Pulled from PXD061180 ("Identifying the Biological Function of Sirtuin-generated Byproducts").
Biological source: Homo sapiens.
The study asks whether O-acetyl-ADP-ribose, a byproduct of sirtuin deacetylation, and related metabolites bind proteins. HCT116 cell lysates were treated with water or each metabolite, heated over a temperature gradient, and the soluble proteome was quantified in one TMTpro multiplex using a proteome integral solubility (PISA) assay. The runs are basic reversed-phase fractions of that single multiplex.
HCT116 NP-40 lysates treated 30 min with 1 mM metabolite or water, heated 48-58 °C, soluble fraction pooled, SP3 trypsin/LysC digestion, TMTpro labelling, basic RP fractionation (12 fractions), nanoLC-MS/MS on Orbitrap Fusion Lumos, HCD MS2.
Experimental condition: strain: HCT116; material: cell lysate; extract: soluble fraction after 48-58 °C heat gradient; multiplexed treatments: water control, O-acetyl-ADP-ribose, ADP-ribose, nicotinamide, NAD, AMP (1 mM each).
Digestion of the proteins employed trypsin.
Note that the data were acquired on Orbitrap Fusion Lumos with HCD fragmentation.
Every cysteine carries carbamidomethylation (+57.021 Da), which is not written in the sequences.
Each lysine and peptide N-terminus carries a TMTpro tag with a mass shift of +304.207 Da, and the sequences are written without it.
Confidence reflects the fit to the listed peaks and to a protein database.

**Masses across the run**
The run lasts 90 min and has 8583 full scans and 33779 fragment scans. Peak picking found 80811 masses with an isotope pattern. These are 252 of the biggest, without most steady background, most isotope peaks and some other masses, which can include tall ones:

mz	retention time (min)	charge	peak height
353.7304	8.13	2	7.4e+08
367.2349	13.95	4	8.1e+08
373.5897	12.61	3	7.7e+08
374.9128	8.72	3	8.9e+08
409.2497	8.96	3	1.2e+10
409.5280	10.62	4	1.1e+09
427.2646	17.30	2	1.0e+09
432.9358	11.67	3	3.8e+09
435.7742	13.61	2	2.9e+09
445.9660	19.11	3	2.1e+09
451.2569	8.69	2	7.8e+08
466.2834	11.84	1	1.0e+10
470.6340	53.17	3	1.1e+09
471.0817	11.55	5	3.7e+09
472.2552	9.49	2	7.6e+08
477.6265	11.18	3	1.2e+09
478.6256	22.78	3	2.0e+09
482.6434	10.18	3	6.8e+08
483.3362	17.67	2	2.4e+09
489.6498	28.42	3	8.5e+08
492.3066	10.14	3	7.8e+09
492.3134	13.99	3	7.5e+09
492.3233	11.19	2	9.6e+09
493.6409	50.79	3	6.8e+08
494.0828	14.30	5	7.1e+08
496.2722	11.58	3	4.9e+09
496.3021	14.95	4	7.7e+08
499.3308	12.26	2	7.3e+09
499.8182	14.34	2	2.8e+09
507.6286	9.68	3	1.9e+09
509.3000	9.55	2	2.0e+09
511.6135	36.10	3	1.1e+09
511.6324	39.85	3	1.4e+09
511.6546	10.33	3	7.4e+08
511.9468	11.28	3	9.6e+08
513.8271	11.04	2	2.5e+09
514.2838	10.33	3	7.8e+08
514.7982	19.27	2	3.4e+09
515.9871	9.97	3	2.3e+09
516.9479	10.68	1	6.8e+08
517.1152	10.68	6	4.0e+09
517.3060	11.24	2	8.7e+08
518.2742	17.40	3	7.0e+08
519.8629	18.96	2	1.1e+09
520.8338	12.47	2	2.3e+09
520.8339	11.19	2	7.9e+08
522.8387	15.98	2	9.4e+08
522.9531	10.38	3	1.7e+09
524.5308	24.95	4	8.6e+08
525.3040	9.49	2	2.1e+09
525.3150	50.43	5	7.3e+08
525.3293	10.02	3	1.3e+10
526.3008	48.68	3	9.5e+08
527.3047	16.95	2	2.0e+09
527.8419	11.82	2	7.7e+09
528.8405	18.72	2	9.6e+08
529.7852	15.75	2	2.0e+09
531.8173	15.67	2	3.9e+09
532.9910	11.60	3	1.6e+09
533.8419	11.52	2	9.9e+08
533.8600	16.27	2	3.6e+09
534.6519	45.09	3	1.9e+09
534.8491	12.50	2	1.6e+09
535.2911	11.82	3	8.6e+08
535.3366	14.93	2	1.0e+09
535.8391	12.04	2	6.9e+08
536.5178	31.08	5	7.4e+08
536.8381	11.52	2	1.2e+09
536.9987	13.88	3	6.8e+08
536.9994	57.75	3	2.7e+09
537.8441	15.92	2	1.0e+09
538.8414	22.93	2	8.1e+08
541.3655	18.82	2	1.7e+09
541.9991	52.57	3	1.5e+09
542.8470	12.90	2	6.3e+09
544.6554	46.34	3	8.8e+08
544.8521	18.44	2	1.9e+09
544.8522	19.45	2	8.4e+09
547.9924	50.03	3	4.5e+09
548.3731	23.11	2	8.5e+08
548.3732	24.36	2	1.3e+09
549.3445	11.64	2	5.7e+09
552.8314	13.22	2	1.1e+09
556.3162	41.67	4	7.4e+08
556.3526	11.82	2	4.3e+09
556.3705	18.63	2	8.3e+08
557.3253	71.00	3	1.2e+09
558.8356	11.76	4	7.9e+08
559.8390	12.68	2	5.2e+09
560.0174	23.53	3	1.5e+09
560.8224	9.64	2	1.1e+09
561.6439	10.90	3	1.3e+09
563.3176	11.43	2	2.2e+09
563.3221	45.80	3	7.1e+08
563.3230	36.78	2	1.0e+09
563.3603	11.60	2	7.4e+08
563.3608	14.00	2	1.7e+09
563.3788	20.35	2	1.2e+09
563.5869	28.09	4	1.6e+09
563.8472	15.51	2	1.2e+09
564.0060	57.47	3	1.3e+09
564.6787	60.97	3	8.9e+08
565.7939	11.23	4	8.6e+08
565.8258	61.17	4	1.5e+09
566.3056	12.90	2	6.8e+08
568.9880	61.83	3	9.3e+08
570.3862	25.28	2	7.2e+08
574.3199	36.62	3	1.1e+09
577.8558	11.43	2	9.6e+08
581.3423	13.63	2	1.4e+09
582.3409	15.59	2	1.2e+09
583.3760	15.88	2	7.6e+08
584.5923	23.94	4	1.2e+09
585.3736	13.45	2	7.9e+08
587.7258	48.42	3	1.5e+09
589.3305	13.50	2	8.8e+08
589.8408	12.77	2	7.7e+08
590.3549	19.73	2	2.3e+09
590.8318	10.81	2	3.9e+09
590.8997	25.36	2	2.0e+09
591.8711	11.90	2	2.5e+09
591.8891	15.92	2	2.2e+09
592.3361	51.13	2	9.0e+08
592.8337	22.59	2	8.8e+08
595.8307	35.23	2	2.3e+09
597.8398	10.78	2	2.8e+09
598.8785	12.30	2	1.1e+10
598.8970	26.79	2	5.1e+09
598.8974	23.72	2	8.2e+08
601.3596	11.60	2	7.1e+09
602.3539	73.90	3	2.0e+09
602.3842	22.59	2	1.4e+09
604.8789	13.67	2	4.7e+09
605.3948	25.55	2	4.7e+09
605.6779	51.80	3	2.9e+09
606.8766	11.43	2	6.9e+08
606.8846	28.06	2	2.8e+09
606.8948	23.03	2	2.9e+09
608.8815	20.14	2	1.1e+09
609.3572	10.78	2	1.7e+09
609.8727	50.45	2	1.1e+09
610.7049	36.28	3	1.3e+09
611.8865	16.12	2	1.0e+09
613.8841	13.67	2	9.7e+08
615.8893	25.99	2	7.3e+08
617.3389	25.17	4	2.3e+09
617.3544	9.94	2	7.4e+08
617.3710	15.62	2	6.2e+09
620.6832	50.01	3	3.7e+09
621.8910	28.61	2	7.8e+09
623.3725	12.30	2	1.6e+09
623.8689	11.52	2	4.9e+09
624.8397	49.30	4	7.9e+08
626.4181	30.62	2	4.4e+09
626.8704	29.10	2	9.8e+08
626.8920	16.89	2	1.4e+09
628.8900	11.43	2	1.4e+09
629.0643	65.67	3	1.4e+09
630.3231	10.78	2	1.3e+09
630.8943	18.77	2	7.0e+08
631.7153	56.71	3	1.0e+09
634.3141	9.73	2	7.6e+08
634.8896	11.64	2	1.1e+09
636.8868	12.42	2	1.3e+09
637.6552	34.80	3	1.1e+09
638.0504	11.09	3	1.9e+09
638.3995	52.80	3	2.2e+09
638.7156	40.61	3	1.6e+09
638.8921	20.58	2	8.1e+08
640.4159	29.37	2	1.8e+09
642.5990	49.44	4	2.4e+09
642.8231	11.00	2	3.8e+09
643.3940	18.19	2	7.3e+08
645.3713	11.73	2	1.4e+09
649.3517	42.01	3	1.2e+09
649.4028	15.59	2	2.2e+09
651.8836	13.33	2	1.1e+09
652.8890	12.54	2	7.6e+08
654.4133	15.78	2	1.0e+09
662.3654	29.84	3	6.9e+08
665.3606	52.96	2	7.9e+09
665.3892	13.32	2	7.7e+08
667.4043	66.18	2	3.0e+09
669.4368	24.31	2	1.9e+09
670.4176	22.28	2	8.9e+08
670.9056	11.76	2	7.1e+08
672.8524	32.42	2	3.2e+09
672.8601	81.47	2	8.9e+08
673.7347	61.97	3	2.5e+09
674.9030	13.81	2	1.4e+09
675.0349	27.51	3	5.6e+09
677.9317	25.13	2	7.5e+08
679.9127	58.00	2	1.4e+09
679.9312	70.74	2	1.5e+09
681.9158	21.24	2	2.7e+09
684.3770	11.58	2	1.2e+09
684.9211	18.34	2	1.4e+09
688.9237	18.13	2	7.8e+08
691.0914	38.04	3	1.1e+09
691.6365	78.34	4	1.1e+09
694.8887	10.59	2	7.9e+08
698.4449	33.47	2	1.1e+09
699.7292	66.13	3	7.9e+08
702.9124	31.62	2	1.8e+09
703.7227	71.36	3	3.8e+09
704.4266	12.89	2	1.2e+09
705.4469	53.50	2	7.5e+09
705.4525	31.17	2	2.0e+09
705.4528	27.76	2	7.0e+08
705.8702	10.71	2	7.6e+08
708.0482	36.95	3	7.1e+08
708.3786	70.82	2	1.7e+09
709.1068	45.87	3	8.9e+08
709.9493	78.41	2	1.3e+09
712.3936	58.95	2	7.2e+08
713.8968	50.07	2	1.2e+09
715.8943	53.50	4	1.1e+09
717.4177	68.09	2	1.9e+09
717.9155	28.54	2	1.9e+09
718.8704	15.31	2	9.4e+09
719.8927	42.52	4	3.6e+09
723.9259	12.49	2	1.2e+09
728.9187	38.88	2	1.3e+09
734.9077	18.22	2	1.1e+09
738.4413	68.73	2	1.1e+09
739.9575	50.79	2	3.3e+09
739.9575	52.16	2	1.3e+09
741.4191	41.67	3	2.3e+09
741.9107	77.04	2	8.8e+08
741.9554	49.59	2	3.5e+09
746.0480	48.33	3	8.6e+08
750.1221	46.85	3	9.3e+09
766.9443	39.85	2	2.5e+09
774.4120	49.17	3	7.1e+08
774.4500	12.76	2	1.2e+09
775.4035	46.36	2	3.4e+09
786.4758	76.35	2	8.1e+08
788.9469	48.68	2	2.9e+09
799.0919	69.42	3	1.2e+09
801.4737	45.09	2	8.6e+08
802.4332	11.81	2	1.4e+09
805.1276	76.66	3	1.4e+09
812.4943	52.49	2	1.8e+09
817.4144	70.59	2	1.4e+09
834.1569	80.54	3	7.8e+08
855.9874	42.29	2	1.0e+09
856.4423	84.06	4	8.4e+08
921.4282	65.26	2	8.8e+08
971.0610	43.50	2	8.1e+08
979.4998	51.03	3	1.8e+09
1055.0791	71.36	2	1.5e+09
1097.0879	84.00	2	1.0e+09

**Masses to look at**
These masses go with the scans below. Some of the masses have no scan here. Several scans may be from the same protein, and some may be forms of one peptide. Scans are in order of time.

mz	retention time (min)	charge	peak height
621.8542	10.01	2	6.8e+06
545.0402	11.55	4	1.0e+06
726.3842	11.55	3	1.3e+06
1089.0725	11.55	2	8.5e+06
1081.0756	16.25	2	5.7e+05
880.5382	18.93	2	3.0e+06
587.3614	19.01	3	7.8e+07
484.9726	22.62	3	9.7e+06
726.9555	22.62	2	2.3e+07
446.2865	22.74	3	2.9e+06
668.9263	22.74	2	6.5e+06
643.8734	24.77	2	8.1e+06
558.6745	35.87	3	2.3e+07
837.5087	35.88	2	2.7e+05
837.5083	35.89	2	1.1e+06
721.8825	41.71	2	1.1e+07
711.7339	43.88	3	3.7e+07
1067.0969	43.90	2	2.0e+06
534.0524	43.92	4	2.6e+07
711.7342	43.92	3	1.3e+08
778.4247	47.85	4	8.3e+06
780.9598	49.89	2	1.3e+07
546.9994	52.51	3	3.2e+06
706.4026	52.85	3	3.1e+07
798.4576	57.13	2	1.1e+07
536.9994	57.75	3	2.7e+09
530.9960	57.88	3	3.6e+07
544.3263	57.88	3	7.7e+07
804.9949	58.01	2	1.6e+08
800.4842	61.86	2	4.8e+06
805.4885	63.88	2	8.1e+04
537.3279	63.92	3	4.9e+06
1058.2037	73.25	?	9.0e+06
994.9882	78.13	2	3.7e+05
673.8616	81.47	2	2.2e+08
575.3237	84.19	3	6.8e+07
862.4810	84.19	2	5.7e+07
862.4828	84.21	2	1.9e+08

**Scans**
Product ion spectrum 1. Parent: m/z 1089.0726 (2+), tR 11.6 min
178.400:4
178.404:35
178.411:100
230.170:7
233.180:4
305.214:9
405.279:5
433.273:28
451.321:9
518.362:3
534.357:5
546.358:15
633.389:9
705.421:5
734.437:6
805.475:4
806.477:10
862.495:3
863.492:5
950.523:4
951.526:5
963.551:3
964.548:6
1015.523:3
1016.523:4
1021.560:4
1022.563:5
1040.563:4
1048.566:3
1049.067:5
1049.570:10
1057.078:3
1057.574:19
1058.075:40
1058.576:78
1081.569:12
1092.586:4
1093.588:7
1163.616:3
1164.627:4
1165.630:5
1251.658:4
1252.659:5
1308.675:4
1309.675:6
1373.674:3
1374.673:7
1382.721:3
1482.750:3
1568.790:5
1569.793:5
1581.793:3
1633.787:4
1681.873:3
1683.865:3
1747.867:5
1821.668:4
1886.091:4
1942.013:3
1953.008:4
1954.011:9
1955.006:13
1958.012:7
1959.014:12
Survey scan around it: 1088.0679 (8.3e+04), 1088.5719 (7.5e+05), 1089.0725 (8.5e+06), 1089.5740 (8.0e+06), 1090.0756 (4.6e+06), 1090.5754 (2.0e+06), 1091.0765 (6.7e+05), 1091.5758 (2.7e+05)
Fragment matches: 305.21 = cleaved tag, 405.28 = a(1), 433.27 = b(1), 451.32 = y(1), 518.36 = a(2), 534.36 = y(2)-CH4SO, 546.36 = b(2), 633.39 = b(3), 705.42 = y(4)-CH4SO, 734.44 = b(4), 805.48 = b(5), 862.50 = b(6), 863.49 = y(6)-CH4SO, 950.52 = y(7)-CH4SO, 951.53 = y(7)-CH4SO isotope, 963.55 = b(7), 1021.56 = y(8)-CH4SO, 1057.08 = prec-CH4SO²⁺, 1092.59 = b(8), 1163.62 = b(9), 1164.63 = b(9) isotope, 1165.63 = b(9) 2nd isotope, 1251.66 = y(10)-CH4SO, 1252.66 = y(10)-CH4SO isotope, 1308.68 = y(11)-CH4SO, 1309.68 = y(11)-CH4SO isotope
First choice: QISTAGTEASGTGNM[+15.9949]K
ID confidence: 99%
Runners-up: n/a

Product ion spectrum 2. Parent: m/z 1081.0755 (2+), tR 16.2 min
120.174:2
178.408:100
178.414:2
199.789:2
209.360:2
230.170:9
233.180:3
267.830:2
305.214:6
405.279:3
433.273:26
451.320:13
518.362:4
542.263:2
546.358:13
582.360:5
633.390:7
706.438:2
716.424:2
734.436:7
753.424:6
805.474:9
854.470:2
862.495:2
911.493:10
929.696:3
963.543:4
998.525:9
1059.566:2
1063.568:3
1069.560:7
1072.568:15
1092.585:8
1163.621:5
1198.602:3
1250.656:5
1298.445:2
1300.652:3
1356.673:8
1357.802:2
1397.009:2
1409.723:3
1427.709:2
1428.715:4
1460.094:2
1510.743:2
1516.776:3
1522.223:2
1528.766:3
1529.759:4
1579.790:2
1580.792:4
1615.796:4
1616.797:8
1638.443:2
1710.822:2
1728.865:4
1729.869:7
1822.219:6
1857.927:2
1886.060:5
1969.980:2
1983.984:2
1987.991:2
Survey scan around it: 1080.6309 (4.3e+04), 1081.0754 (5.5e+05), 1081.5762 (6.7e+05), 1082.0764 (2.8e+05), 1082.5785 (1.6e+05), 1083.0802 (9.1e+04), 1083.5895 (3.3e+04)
Compared with scan 1, this peptide measures about 15.99 Da lighter. Recurring here: scan 1's b(3), b(4), b(5), b(6), b(7), b(8), b(9) and y(1).
Fragment matches: 305.21 = cleaved tag, 405.28 = a(1), 433.27 = b(1), 451.32 = y(1), 518.36 = a(2), 546.36 = b(2), 582.36 = y(2), 633.39 = b(3), 706.44 = a(4), 716.42 = b(4)-H2O, 734.44 = b(4), 753.42 = y(4), 805.47 = b(5), 854.47 = y(5), 862.50 = b(6), 911.49 = y(6), 963.54 = b(7), 998.53 = y(7), 1069.56 = y(8), 1072.57 = prec-NH3²⁺, 1092.59 = b(8), 1163.62 = b(9), 1198.60 = y(9), 1250.66 = b(10), 1356.67 = y(11), 1427.71 = y(12), 1510.74 = y(13)-H2O, 1528.77 = y(13), 1529.76 = y(13) isotope, 1579.79 = b(14), 1580.79 = b(14) isotope, 1615.80 = y(14), 1710.82 = b(15), 1728.87 = y(15), 1729.87 = y(15) isotope
First choice: QISTAGTEASGTGNMK
ID confidence: 99%
Runners-up: n/a

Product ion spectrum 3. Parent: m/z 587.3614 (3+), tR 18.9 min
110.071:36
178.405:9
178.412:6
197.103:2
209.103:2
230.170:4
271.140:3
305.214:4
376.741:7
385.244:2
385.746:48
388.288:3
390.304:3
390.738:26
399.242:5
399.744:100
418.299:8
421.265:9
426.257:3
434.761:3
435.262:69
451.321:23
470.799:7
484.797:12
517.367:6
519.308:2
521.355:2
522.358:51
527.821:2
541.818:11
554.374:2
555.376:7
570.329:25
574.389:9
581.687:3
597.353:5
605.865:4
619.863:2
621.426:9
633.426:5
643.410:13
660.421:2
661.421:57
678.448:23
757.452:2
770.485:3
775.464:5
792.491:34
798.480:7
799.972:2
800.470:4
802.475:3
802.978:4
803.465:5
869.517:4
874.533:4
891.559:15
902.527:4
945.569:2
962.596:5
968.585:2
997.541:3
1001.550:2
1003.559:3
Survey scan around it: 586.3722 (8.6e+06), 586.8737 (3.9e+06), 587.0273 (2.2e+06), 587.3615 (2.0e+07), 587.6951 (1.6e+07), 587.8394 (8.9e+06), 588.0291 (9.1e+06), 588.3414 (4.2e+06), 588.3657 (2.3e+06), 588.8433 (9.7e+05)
Fragment matches: 110.07 = imm(H), 209.10 = internal-HA, 271.14 = internal-VNG, 305.21 = cleaved tag, 390.30 = a(1), 390.74 = b(5)-H2O²⁺, 399.74 = b(5)²⁺, 418.30 = b(1), 426.26 = b(6)-H2O²⁺, 435.26 = b(6)²⁺, 451.32 = y(1), 484.80 = b(7)²⁺, 517.37 = b(2), 522.36 = y(2), 541.82 = b(8)²⁺, 570.33 = b(9)²⁺, 574.39 = b(3), 581.69 = prec-NH3³⁺, 619.86 = b(10)²⁺, 621.43 = y(3), 633.43 = a(4), 643.41 = b(4)-H2O, 661.42 = b(4), 678.45 = y(4), 770.49 = a(5), 775.46 = y(5)-NH3, 792.49 = y(5), 798.48 = b(5), 869.52 = b(6), 874.53 = y(6)-NH3, 891.56 = y(6), 945.57 = y(7)-NH3, 962.60 = y(7), 968.59 = b(7)
First choice: IVGSHAVNGVAK
ID confidence: 99%
Runners-up: n/a

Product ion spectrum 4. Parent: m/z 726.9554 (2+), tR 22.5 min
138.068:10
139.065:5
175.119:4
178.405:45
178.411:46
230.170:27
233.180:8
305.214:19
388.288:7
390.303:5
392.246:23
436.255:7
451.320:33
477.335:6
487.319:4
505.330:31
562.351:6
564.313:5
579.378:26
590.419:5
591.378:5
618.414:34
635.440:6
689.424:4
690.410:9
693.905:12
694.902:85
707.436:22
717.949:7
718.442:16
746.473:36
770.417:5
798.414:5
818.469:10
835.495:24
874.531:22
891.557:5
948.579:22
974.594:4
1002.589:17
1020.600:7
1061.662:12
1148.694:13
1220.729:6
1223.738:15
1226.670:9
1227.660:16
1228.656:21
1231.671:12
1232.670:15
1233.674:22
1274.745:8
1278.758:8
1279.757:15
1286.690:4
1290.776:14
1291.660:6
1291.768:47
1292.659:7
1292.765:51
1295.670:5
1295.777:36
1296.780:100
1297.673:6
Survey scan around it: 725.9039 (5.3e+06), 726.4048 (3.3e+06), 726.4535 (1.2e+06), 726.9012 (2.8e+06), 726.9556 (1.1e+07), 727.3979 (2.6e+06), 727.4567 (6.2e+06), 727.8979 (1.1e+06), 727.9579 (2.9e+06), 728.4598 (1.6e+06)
Fragment matches: 305.21 = cleaved tag, 392.25 = b(1), 451.32 = y(1), 477.34 = a(2), 487.32 = b(2)-H2O, 505.33 = b(2), 562.35 = y(2)-NH3, 579.38 = y(2), 590.42 = a(3), 618.41 = b(3), 689.42 = y(3)-H2O, 690.41 = y(3)-NH3, 707.44 = y(3), 717.95 = prec-H2O²⁺, 718.44 = prec-NH3²⁺, 746.47 = b(4), 818.47 = y(4)-NH3, 835.50 = y(4), 874.53 = b(5), 948.58 = y(5), 974.59 = a(6), 1002.59 = b(6), 1061.66 = y(6)
First choice: SLLQQQK
ID confidence: 99%
Runners-up: n/a

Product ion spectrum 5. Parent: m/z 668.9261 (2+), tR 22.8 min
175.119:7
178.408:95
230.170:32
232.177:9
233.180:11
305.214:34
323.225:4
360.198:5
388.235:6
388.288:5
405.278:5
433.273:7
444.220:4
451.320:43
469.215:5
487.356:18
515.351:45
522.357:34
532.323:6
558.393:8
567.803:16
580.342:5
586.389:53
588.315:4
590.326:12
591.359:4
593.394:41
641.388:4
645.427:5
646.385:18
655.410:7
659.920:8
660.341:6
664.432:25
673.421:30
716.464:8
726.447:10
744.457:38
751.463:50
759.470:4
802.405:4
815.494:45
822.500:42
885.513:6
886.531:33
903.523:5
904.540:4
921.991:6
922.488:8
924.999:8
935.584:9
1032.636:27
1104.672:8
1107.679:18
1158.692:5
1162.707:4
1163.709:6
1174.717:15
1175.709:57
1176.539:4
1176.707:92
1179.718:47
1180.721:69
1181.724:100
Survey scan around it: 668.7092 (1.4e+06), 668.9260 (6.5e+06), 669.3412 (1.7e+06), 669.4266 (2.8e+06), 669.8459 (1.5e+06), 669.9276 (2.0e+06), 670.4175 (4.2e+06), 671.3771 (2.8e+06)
Fragment matches: 305.21 = cleaved tag, 451.32 = y(1), 487.36 = a(2), 515.35 = b(2), 522.36 = y(2), 558.39 = a(3), 586.39 = b(3), 593.39 = y(3), 645.43 = a(4), 655.41 = b(4)-H2O, 659.92 = prec-H2O²⁺, 664.43 = y(4), 673.42 = b(4), 716.46 = a(5), 726.45 = b(5)-H2O, 744.46 = b(5), 751.46 = y(5), 815.49 = b(6), 822.50 = y(6), 886.53 = b(7), 935.58 = y(7)
First choice: PLASAAAK
ID confidence: 99%
Runners-up: n/a

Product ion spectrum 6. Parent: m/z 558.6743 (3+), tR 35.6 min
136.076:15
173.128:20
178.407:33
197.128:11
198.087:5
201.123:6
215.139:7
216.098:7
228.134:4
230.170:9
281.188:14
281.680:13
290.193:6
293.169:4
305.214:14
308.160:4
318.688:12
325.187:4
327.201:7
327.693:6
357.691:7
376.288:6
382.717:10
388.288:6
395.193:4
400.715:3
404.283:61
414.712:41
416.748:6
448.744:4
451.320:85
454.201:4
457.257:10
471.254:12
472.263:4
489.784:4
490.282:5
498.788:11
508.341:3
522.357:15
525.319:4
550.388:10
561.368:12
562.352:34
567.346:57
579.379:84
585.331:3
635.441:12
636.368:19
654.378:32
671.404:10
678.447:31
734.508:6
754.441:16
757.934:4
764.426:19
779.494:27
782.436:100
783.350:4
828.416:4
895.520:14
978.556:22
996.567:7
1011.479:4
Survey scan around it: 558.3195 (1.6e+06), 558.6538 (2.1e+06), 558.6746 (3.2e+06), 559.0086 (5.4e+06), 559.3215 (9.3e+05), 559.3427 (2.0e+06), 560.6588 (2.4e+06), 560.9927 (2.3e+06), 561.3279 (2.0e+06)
Fragment matches: 136.08 = imm(Y), 173.13 = internal-TV-CO, 197.13 = internal-IT-H2O, 198.09 = internal-SQ-H2O, 201.12 = internal-TV, 215.14 = internal-IT, 216.10 = internal-SQ, 228.13 = internal-VQ, 281.68 = y(2)-NH3²⁺, 290.19 = y(2)²⁺, 305.21 = cleaved tag, 376.29 = a(1), 404.28 = b(1), 451.32 = y(1), 561.37 = y(2)-H2O, 562.35 = y(2)-NH3, 567.35 = b(2), 579.38 = y(2), 636.37 = b(3)-H2O, 654.38 = b(3), 678.45 = y(3), 754.44 = a(4), 764.43 = b(4)-H2O, 779.49 = y(4), 782.44 = b(4), 895.52 = b(5), 978.56 = b(6)-H2O, 996.57 = b(6)
First choice: VYSQITVQK
ID confidence: 99%
Runners-up: n/a

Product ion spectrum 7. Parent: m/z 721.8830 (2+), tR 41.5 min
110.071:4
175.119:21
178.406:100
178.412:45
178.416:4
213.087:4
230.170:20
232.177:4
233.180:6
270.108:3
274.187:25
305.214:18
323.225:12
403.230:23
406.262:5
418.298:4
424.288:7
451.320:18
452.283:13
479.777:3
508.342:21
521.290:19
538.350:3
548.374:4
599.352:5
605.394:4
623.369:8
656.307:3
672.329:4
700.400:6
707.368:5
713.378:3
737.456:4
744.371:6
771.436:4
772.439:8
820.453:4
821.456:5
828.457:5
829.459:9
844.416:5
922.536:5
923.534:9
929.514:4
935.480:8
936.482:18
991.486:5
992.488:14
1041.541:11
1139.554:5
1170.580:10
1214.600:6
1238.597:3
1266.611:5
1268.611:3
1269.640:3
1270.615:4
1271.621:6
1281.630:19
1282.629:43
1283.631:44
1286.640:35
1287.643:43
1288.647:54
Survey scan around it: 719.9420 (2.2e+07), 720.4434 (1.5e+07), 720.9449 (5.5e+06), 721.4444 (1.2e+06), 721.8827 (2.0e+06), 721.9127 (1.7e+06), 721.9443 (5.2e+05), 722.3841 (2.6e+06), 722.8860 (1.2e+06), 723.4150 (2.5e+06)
Fragment matches: 175.12 = y(1), 274.19 = y(2), 305.21 = cleaved tag, 403.23 = y(3), 424.29 = a(1), 452.28 = b(1), 599.35 = b(2), 672.33 = y(6), 700.40 = b(3), 771.44 = b(4), 828.46 = b(5), 844.42 = y(8), 991.49 = y(9)
First choice: FFTAGPDEVR
ID confidence: 99%
Runners-up: n/a

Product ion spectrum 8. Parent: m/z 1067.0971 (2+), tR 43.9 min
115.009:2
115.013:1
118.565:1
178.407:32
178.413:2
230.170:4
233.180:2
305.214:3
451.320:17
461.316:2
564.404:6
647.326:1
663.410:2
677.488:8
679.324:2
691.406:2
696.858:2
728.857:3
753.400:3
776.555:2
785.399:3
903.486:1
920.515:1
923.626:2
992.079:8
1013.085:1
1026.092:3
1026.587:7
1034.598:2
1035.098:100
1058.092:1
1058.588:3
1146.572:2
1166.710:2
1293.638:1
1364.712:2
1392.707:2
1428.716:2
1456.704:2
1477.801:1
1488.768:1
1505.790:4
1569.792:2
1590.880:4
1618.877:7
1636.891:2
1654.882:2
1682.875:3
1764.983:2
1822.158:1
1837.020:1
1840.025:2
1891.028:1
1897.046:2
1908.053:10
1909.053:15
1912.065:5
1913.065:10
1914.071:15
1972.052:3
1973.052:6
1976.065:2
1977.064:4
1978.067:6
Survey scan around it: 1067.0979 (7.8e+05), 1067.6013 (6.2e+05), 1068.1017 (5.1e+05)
Fragment matches: 305.21 = cleaved tag, 451.32 = y(1), 461.32 = b(1), 564.40 = y(2), 663.41 = a(3), 677.49 = y(3), 679.32 = b(8)²⁺, 691.41 = b(3), 728.86 = b(9)²⁺, 776.56 = y(4), 785.40 = b(10)²⁺, 903.49 = b(5)-CH4SO, 923.63 = y(5), 1035.10 = prec-CH4SO²⁺, 1058.09 = prec-H2O²⁺, 1058.59 = prec-NH3²⁺, 1146.57 = b(7)-CH4SO, 1166.71 = y(7), 1293.64 = b(8)-CH4SO, 1392.71 = b(9)-CH4SO, 1428.72 = a(9), 1456.70 = b(9), 1505.79 = b(10)-CH4SO, 1569.79 = b(10), 1618.88 = b(11)-CH4SO, 1654.88 = y(11)-H2O, 1682.88 = b(11)
First choice: RTEM[+15.9949]ENEFVLIK
ID confidence: 99%
Runners-up: n/a

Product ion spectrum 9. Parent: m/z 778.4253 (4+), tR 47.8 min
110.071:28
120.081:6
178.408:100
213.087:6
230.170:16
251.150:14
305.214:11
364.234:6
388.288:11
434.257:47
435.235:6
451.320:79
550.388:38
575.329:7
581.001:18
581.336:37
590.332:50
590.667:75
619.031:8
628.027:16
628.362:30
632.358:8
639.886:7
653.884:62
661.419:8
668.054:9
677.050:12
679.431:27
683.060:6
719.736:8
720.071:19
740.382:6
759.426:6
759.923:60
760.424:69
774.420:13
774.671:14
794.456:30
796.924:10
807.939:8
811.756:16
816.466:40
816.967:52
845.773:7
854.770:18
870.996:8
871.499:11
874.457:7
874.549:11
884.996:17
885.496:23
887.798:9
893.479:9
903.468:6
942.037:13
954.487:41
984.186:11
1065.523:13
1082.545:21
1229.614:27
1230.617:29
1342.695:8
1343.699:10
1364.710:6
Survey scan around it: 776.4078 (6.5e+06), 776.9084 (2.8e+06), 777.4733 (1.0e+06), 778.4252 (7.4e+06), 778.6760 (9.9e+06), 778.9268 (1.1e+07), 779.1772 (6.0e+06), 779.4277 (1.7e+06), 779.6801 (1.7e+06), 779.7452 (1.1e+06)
Fragment matches: 110.07 = imm(H), 120.08 = imm(F), 213.09 = internal-PD, 251.15 = internal-LH, 305.21 = cleaved tag, 364.23 = internal-LHL, 434.26 = b(1), 451.32 = y(1), 550.39 = y(2), 590.33 = b(10)³⁺, 590.67 = b(10)³⁺ isotope, 628.03 = b(11)³⁺, 628.36 = b(11)³⁺ isotope, 632.36 = b(3), 653.88 = b(6)²⁺, 661.42 = y(3)-H2O, 677.05 = b(12)³⁺, 679.43 = y(3), 719.74 = b(13)³⁺, 720.07 = b(13)³⁺ isotope, 740.38 = y(9)²⁺, 759.92 = b(8)²⁺, 760.42 = b(8)²⁺ isotope, 794.46 = y(4), 796.92 = y(10)²⁺, 816.47 = b(9)²⁺, 816.97 = b(9)²⁺ isotope, 874.46 = b(5), 885.00 = b(10)²⁺, 885.50 = b(10)²⁺ isotope, 954.49 = y(5), 1065.52 = y(6)-NH3, 1082.55 = y(6), 1229.61 = y(7), 1230.62 = y(7) isotope, 1342.70 = y(8), 1343.70 = y(8) isotope
First choice: EPTQNKPDLHLFQCDEVK
ID confidence: 99%
Runners-up: n/a

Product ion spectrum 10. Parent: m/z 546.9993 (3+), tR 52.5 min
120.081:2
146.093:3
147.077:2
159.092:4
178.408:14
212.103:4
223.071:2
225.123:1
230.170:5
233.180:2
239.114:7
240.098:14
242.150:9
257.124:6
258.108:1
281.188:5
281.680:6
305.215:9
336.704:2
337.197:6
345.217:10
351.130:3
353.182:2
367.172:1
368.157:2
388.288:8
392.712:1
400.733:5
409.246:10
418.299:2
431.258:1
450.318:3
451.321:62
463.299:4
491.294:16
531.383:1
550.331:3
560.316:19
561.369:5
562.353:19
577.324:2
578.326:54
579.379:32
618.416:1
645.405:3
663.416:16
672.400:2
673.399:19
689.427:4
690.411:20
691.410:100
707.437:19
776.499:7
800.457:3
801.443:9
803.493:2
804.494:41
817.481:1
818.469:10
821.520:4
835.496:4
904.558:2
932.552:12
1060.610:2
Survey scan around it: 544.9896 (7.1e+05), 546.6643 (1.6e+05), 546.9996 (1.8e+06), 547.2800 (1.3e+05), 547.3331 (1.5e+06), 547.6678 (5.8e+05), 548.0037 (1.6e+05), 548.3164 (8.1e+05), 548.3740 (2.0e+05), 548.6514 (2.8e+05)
Compared with scan 4, the neutral mass is about 186.08 Da heavier. Shared peaks include scan 4's y(1), y(2), y(3) and y(4). Moved by the same mass: that scan's b(1) to 578.33 (b(2) here), b(2) to 691.41 (b(3) here), b(3) to 804.49 (b(4) here), b(4) to 932.55 (b(5) here), b(5) to 1060.61 (b(6) here).
Fragment matches: 159.09 = imm(W), 242.15 = internal-LQ, 257.12 = internal-QQ, 281.68 = y(2)-NH3²⁺, 305.22 = cleaved tag, 451.32 = y(1), 463.30 = a(1), 491.29 = b(1), 550.33 = a(2), 560.32 = b(2)-H2O, 561.37 = y(2)-H2O, 562.35 = y(2)-NH3, 578.33 = b(2), 579.38 = y(2), 663.42 = a(3), 673.40 = b(3)-H2O, 689.43 = y(3)-H2O, 690.41 = y(3)-NH3, 691.41 = b(3), 707.44 = y(3), 776.50 = a(4), 804.49 = b(4), 817.48 = y(4)-H2O, 818.47 = y(4)-NH3, 835.50 = y(4), 904.56 = a(5), 932.55 = b(5), 1060.61 = b(6)
First choice: WSLLQQQK
ID confidence: 99%
Runners-up: n/a

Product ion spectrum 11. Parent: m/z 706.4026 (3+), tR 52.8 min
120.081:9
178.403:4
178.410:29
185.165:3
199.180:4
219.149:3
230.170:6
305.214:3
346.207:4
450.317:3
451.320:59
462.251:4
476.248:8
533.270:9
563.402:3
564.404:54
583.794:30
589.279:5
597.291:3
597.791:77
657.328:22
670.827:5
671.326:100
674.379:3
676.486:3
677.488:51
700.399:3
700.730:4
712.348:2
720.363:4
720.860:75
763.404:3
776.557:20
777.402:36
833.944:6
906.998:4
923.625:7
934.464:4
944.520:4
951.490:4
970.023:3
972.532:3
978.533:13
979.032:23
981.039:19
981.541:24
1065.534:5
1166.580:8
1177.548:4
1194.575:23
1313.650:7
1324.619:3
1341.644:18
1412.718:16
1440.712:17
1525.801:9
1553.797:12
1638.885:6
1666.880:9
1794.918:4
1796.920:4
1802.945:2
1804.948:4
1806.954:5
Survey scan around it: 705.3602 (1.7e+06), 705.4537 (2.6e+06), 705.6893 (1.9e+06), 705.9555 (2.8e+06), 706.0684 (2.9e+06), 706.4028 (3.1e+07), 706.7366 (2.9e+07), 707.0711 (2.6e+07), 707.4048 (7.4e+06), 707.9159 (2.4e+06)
Against scan 8, the neutral mass is about 15.99 Da lighter. Recurring here: scan 8's y(1), y(2), y(3), y(4) and y(5). Moved by the same mass, divided by the ion's charge: that scan's b(8)²⁺ to 671.33, b(9) to 1440.71, b(9)²⁺ to 720.86, b(10) to 1553.80, b(10)²⁺ to 777.40.
Fragment matches: 120.08 = imm(F), 305.21 = cleaved tag, 346.21 = b(3)²⁺, 451.32 = y(1), 476.25 = b(5)²⁺, 533.27 = b(6)²⁺, 564.40 = y(2), 589.28 = b(7)-NH3²⁺, 597.79 = b(7)²⁺, 671.33 = b(8)²⁺, 674.38 = b(3)-NH3, 677.49 = y(3), 700.40 = prec-H2O³⁺, 700.73 = prec-NH3³⁺, 712.35 = b(9)-NH3²⁺, 720.86 = b(9)²⁺, 776.56 = y(4), 777.40 = b(10)²⁺, 833.94 = b(11)²⁺, 923.63 = y(5), 934.46 = b(5)-NH3, 951.49 = b(5), 1065.53 = b(6), 1166.58 = a(7), 1177.55 = b(7)-NH3, 1194.58 = b(7), 1313.65 = a(8), 1324.62 = b(8)-NH3, 1341.64 = b(8), 1412.72 = a(9), 1440.71 = b(9), 1525.80 = a(10), 1553.80 = b(10), 1638.89 = y(11)-H2O, 1666.88 = b(11)
First choice: RTEMENEFVLIK
ID confidence: 99%
Runners-up: n/a

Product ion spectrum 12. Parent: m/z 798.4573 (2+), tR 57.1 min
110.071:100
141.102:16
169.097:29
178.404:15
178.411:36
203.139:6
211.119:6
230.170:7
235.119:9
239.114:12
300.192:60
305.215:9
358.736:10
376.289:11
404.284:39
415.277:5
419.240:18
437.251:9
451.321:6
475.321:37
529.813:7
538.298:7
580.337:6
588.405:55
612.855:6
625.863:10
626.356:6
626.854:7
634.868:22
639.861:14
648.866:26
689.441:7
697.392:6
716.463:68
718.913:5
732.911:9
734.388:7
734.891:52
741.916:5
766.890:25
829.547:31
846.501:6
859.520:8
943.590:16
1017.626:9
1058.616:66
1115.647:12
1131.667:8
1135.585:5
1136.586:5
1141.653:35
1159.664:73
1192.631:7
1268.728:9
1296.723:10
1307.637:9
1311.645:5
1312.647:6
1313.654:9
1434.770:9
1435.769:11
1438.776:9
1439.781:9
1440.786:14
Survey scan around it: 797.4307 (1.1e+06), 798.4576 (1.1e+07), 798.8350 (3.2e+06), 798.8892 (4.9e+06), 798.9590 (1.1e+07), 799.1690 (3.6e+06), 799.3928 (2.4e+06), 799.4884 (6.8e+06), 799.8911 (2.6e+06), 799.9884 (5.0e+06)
Fragment matches: 110.07 = imm(H), 141.10 = internal-PA-CO, 169.10 = internal-PA, 203.14 = y(2), 211.12 = internal-TH-CO, 235.12 = internal-HP, 239.11 = internal-TH, 300.19 = y(3), 305.22 = cleaved tag, 376.29 = a(1), 404.28 = b(1), 419.24 = y(4)-H2O, 437.25 = y(4), 475.32 = b(2), 538.30 = y(5), 588.41 = b(3), 639.86 = b(9)-H2O²⁺, 648.87 = b(9)²⁺, 697.39 = b(10)²⁺, 716.46 = b(4), 732.91 = b(11)²⁺, 829.55 = b(5), 943.59 = b(6), 1058.62 = b(7), 1131.67 = a(8), 1141.65 = b(8)-H2O, 1159.66 = b(8), 1192.63 = y(11), 1268.73 = a(9), 1296.72 = b(9)
First choice: VAIQLNDTHPAL
ID confidence: 99%
Runners-up: n/a

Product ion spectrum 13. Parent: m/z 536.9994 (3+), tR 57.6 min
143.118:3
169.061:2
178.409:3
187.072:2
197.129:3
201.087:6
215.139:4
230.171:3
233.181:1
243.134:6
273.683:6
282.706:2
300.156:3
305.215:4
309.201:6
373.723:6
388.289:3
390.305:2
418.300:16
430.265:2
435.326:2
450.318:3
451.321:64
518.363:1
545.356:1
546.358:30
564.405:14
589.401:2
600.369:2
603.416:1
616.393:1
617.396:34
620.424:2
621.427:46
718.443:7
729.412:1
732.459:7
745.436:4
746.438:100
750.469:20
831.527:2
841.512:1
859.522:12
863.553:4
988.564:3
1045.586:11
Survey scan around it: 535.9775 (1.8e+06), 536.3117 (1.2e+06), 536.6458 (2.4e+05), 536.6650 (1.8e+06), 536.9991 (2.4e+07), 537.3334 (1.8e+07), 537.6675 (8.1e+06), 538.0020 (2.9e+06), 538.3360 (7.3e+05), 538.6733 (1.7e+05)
Fragment matches: 169.06 = internal-EG-H2O, 187.07 = internal-EG, 201.09 = internal-AE, 215.14 = internal-EI-CO, 243.13 = internal-EI, 282.71 = y(2)²⁺, 300.16 = internal-IEG, 305.22 = cleaved tag, 390.31 = a(1), 418.30 = b(1), 451.32 = y(1), 518.36 = a(2), 546.36 = b(2), 564.41 = y(2), 589.40 = a(3), 600.37 = b(3)-NH3, 603.42 = y(3)-H2O, 617.40 = b(3), 621.43 = y(3), 718.44 = a(4), 729.41 = b(4)-NH3, 732.46 = y(4)-H2O, 746.44 = b(4), 750.47 = y(4), 831.53 = a(5), 841.51 = b(5)-H2O, 859.52 = b(5), 863.55 = y(5), 988.56 = b(6), 1045.59 = b(7)
First choice: LQAEIEGLK
ID confidence: 99%
Runners-up: n/a

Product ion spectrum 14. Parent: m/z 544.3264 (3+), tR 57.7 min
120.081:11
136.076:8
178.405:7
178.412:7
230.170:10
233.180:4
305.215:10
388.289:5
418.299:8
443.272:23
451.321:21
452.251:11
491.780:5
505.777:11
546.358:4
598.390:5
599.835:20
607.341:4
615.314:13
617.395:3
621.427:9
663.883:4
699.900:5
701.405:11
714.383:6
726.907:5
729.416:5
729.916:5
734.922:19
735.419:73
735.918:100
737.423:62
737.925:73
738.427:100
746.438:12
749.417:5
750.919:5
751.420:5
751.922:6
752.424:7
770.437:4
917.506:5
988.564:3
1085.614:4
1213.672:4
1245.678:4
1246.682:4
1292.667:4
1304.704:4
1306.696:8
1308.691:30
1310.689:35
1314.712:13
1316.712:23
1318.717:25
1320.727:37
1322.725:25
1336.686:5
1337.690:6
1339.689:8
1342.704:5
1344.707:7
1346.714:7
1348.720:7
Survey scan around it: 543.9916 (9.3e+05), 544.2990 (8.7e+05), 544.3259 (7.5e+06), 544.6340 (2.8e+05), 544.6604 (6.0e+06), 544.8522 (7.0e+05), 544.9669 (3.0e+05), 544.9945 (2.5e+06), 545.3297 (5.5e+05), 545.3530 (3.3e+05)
Fragment matches: 305.22 = cleaved tag, 418.30 = b(1), 443.27 = y(5)²⁺, 451.32 = y(1), 546.36 = b(2), 607.34 = y(8)²⁺, 617.40 = b(3), 621.43 = y(3), 729.42 = b(4)-NH3, 746.44 = b(4), 1085.61 = y(7), 1213.67 = y(8)
First choice: LQAEIEGLK with a sodium ion in place of a proton (+21.982 Da); the site is not settled
ID confidence: 40%
Runners-up: n/a

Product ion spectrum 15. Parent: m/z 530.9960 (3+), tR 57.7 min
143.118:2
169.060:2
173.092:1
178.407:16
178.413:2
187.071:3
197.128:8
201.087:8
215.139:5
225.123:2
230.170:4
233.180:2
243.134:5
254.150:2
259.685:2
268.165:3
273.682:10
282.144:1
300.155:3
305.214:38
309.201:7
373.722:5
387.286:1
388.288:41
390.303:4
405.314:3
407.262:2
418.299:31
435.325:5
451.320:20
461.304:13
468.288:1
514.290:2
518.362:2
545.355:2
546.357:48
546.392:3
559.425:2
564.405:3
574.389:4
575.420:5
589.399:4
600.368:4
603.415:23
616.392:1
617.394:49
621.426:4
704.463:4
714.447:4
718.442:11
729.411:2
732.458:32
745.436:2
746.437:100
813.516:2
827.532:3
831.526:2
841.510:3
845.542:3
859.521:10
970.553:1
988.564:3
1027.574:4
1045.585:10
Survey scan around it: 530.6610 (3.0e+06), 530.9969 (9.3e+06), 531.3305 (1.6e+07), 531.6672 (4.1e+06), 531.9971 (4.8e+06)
Fragment matches: no assignments
First choice: no reliable match

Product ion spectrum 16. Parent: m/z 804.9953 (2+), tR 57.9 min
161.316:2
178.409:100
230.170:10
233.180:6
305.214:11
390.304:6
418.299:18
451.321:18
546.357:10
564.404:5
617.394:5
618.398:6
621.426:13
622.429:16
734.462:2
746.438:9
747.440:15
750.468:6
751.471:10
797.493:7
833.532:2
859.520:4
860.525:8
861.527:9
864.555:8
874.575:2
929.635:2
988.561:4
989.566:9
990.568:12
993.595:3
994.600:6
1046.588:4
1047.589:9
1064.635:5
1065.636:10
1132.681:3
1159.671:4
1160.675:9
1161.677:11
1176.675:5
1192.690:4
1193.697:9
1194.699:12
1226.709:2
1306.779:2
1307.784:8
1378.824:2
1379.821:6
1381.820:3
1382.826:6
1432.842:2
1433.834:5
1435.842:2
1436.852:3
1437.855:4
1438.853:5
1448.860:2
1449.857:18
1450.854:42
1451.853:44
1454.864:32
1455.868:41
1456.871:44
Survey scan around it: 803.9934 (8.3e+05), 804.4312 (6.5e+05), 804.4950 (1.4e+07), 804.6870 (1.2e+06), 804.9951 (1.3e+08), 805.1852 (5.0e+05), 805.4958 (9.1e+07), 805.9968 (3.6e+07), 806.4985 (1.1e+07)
The same neutral mass as scan 13, at another charge and at about the same time. The peaks in common include scan 13's b(3), b(4), b(5), b(6), y(1), y(2), y(3) and y(4).
Fragment matches: 305.21 = cleaved tag, 390.30 = a(1), 418.30 = b(1), 451.32 = y(1), 546.36 = b(2), 564.40 = y(2), 617.39 = b(3), 621.43 = y(3), 746.44 = b(4), 750.47 = y(4), 859.52 = b(5), 988.56 = b(6)
First choice: LQAEIEGLK
ID confidence: 90%
Runners-up: n/a

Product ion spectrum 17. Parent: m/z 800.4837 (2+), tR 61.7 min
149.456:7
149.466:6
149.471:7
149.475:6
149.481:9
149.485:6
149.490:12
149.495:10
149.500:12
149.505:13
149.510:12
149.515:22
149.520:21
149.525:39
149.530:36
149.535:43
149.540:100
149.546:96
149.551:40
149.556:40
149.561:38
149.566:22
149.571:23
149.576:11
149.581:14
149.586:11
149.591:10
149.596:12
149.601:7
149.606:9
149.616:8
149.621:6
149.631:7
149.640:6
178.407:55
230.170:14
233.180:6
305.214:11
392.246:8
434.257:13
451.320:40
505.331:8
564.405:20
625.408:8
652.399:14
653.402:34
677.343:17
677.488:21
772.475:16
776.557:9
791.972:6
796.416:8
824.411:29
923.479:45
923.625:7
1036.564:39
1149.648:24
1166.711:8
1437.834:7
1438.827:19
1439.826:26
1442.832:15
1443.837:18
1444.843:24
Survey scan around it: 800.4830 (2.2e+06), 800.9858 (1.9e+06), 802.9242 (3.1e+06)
Relative to scan 11, this peptide measures about 517.23 Da lighter. The peaks in common include scan 11's y(1), y(2), y(3), y(4) and y(5). Shifted by that mass: that scan's b(5) to 434.26 (b(1) here), b(7) to 677.34 (b(3) here), b(8) to 824.41 (b(4) here), b(9) to 923.48 (b(5) here), b(10) to 1036.56 (b(6) here).
Fragment matches: 305.21 = cleaved tag, 434.26 = b(1), 451.32 = y(1), 564.41 = y(2), 677.34 = b(3), 677.49 = y(3), 776.56 = y(4), 791.97 = prec-NH3²⁺, 796.42 = a(4), 824.41 = b(4), 923.48 = b(5), 923.63 = y(5), 1036.56 = b(6), 1149.65 = b(7), 1166.71 = y(7)
First choice: ENEFVLIK
ID confidence: 98%
Runners-up: n/a

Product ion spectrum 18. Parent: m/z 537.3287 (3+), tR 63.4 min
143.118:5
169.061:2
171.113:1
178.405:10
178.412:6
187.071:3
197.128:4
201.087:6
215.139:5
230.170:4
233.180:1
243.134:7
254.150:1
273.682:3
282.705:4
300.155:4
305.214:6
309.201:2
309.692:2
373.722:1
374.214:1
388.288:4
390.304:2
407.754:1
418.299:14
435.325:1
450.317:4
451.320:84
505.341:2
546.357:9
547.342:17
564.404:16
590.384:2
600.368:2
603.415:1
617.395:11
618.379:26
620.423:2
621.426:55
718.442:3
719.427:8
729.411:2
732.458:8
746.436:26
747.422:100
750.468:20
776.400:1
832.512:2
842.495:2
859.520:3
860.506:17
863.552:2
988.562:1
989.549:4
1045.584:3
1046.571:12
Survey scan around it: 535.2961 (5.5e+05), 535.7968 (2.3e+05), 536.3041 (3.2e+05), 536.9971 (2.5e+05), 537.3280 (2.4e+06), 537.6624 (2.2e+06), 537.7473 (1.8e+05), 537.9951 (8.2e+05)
Relative to scan 13, the neutral mass is about 0.99 Da heavier. The peaks in common include scan 13's b(1), y(1), y(2), y(2)²⁺, y(3), y(4) and y(5). Shifted by that mass: that scan's b(2) to 547.34, b(3) to 618.38, b(4) to 747.42, b(5) to 860.51, b(6) to 989.55.
Fragment matches: 143.12 = internal-GL-CO, 169.06 = internal-EG-H2O, 171.11 = internal-GL, 187.07 = internal-EG, 201.09 = internal-Q[+0.9840]A, 215.14 = internal-EI-CO, 243.13 = internal-EI, 282.71 = y(2)²⁺, 300.16 = internal-IEG, 305.21 = cleaved tag, 390.30 = a(1), 418.30 = b(1), 451.32 = y(1), 547.34 = b(2), 564.40 = y(2), 590.38 = a(3), 600.37 = b(3)-H2O, 603.42 = y(3)-H2O, 618.38 = b(3), 621.43 = y(3), 719.43 = a(4), 729.41 = b(4)-H2O, 732.46 = y(4)-H2O, 747.42 = b(4), 750.47 = y(4), 832.51 = a(5), 842.50 = b(5)-H2O, 860.51 = b(5), 863.55 = y(5), 989.55 = b(6), 1046.57 = b(7)
First choice: LQ[+0.9840]AEIEGLK
ID confidence: 95%
Runners-up: n/a

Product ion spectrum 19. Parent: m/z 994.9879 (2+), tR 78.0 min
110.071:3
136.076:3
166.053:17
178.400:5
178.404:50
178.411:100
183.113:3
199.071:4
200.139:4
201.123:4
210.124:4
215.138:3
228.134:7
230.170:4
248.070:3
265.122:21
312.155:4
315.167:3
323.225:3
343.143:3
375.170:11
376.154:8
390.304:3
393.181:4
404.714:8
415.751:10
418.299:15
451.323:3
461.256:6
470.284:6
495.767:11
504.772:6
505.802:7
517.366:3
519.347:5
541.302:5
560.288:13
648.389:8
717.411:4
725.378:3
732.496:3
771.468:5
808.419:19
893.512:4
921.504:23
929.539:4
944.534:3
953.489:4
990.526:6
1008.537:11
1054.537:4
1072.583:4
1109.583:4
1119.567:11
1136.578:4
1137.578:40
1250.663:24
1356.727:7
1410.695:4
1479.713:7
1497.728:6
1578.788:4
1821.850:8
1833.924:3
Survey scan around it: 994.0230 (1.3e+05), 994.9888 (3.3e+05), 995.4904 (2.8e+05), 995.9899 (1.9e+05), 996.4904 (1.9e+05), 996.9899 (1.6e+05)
Fragment matches: 166.05 = y(1), 201.12 = y(2)-CH4SO, 265.12 = y(2), 315.17 = internal-SVQ, 375.17 = y(3)-H2O, 376.15 = y(3)-NH3, 390.30 = a(1), 393.18 = y(3), 418.30 = b(1), 519.35 = b(2), 648.39 = b(3), 808.42 = b(4), 893.51 = a(5), 921.50 = b(5), 990.53 = b(6)-H2O, 1008.54 = b(6), 1109.58 = a(7), 1119.57 = b(7)-H2O, 1137.58 = b(7), 1250.66 = b(8), 1410.70 = b(9), 1479.71 = b(10)-H2O, 1497.73 = b(10), 1578.79 = b(11)-H2O
First choice: ITECLSELCSVQVM[+15.9949]
ID confidence: 99%
Runners-up: n/a

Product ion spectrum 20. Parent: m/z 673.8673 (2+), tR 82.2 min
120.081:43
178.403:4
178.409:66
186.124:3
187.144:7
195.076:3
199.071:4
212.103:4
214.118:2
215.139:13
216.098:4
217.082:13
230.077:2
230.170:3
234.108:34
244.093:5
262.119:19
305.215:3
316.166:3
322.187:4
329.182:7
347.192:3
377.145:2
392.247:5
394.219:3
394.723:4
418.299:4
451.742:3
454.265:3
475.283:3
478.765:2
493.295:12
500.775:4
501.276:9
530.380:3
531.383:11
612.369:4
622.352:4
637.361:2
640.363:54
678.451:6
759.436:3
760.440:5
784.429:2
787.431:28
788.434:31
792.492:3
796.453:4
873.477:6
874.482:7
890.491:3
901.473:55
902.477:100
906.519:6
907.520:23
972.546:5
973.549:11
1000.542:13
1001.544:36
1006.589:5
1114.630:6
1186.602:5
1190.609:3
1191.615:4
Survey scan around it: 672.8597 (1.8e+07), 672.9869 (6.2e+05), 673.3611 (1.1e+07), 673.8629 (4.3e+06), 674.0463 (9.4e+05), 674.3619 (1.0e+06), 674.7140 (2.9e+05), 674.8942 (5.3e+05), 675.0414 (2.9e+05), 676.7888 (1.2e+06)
Fragment matches: 120.08 = imm(F), 216.10 = y(2)-H2O, 217.08 = y(2)-NH3, 234.11 = y(2), 305.22 = cleaved tag, 329.18 = y(3)-H2O, 347.19 = y(3), 392.25 = b(1), 475.28 = b(2)-H2O, 493.30 = b(2), 612.37 = a(3), 622.35 = b(3)-H2O, 640.36 = b(3), 759.44 = a(4), 787.43 = b(4), 873.48 = a(5), 874.48 = a(5) isotope, 901.47 = b(5), 972.55 = a(6), 1000.54 = b(6)
First choice: STFFNVLTN
ID confidence: 99%
Runners-up: n/a

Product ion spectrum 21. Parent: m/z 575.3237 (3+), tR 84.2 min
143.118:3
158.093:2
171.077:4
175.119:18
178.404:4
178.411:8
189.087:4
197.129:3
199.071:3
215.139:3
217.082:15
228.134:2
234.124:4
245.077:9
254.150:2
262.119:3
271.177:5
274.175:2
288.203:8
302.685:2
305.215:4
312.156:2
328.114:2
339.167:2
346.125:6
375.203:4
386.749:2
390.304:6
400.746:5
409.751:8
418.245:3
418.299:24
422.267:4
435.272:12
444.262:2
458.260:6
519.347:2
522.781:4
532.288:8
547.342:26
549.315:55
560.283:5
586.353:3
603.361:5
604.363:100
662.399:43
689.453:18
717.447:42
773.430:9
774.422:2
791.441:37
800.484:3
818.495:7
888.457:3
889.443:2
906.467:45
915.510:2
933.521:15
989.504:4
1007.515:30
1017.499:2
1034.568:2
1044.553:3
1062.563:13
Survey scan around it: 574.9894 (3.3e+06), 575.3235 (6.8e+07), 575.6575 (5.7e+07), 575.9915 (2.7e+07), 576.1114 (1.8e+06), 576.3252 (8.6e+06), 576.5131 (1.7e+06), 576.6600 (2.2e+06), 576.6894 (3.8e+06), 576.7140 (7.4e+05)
Fragment matches: 158.09 = y(1)-NH3, 175.12 = y(1), 189.09 = internal-TD-CO, 197.13 = internal-LT-H2O, 199.07 = internal-TD-H2O, 215.14 = internal-LT, 217.08 = internal-TD, 228.13 = internal-IN, 234.12 = internal-NF-CO, 245.08 = internal-DE, 262.12 = internal-NF, 271.18 = y(2)-NH3, 288.20 = y(2), 305.22 = cleaved tag, 328.11 = internal-TDE-H2O, 346.13 = internal-TDE, 375.20 = internal-INF, 390.30 = a(1), 418.25 = y(3)-NH3, 418.30 = b(1), 435.27 = y(3), 519.35 = a(2), 532.29 = y(4)-NH3, 547.34 = b(2), 549.32 = y(4), 586.35 = b(3)-H2O, 604.36 = b(3), 662.40 = y(5), 689.45 = a(4), 717.45 = b(4), 773.43 = y(6)-H2O, 774.42 = y(6)-NH3, 791.44 = y(6), 800.48 = b(5)-H2O, 818.50 = b(5), 888.46 = y(7)-H2O, 889.44 = y(7)-NH3, 906.47 = y(7), 915.51 = b(6)-H2O, 933.52 = b(6), 989.50 = y(8)-H2O, 1007.52 = y(8), 1034.57 = a(7), 1044.55 = b(7)-H2O, 1062.56 = b(7)
First choice: LEGLTDEINFLR
ID confidence: 99%
Runners-up: n/a

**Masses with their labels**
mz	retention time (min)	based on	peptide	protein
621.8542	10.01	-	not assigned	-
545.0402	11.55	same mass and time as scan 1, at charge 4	QISTAGTEASGTGNM[+15.9949]K	PYGL (or a close relative)
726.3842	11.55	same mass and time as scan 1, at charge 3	QISTAGTEASGTGNM[+15.9949]K	PYGL (or a close relative)
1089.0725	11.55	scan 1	QISTAGTEASGTGNM[+15.9949]K	PYGL (or a close relative)
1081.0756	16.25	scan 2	QISTAGTEASGTGNMK	PYGL (or a close relative)
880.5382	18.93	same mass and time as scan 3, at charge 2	IVGSHAVNGVAK	PYGL
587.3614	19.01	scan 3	IVGSHAVNGVAK	PYGL
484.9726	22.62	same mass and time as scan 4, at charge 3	SLLQQQK	KRT8 (or a close relative)
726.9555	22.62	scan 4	SLLQQQK	KRT8 (or a close relative)
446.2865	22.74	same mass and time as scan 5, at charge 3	PLASAAAK	TNPO3
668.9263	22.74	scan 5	PLASAAAK	TNPO3
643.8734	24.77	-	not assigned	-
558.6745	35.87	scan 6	VYSQITVQK	EPS8
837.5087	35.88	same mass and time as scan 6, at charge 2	VYSQITVQK	EPS8
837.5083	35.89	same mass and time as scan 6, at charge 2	VYSQITVQK	EPS8
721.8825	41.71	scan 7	FFTAGPDEVR	OLA1
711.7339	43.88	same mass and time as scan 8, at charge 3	RTEM[+15.9949]ENEFVLIK	KRT8 (or a close relative)
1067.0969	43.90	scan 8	RTEM[+15.9949]ENEFVLIK	KRT8 (or a close relative)
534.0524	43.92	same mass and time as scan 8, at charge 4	RTEM[+15.9949]ENEFVLIK	KRT8 (or a close relative)
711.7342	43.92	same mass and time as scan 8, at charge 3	RTEM[+15.9949]ENEFVLIK	KRT8 (or a close relative)
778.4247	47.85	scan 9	EPTQNKPDLHLFQCDEVK	EPS8
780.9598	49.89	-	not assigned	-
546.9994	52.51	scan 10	WSLLQQQK	KRT8 (or a close relative)
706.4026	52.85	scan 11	RTEMENEFVLIK	KRT8 (or a close relative)
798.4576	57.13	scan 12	VAIQLNDTHPAL	PYGL (or a close relative)
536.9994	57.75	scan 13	LQAEIEGLK	KRT8 (or a close relative)
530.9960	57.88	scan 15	not assigned	-
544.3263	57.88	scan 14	LQAEIEGLK plus a sodium ion in place of a proton (+21.982 Da), site not determined (only a guess)	KRT8 (or a close relative), if the peptide is right
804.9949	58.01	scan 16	LQAEIEGLK	KRT8 (or a close relative)
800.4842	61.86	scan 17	ENEFVLIK	KRT8 (or a close relative)
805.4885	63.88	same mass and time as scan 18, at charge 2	LQ[+0.9840]AEIEGLK	KRT8 (or a close relative)
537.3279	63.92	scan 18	LQ[+0.9840]AEIEGLK	KRT8 (or a close relative)
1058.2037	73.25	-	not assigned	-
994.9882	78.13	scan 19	ITECLSELCSVQVM[+15.9949]	TNPO3
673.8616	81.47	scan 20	STFFNVLTN	OLA1
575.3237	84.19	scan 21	LEGLTDEINFLR	KRT8 (or a close relative)
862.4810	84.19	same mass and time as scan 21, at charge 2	LEGLTDEINFLR	KRT8 (or a close relative)
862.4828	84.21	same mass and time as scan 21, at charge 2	LEGLTDEINFLR	KRT8 (or a close relative)

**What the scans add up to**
- Scans 1, 2, 3 and 12: 3 peptides of Glycogen phosphorylase, liver form (PYGL, P06737). These scans cover residues 334-345, 447-458 and 666-681 of its 847 residues. 2 of the peptides could also come from a close relative.
- Scans 4, 8, 10, 11, 13, 16, 17, 18 and 21: 6 peptides of Keratin, type II cytoskeletal 8 (KRT8, P05787). These scans cover residues 123-130, 186-197, 214-225 and 317-325 of its 483 residues. 1 of the peptides could also come from a close relative. Scan 14 may belong here too.
- Scans 5 and 19: 2 peptides of Transportin-3 (TNPO3, Q9Y5L0). These scans cover residues 514-521 and 577-590 of its 923 residues.
- Scans 6 and 9: 2 peptides of Epidermal growth factor receptor kinase substrate 8 (EPS8, Q12929). These scans cover residues 155-172 and 773-781 of its 822 residues.
- Scans 7 and 20: 2 peptides of Obg-like ATPase 1 (OLA1, Q9NTK5). These scans cover residues 36-44 and 308-317 of its 396 residues.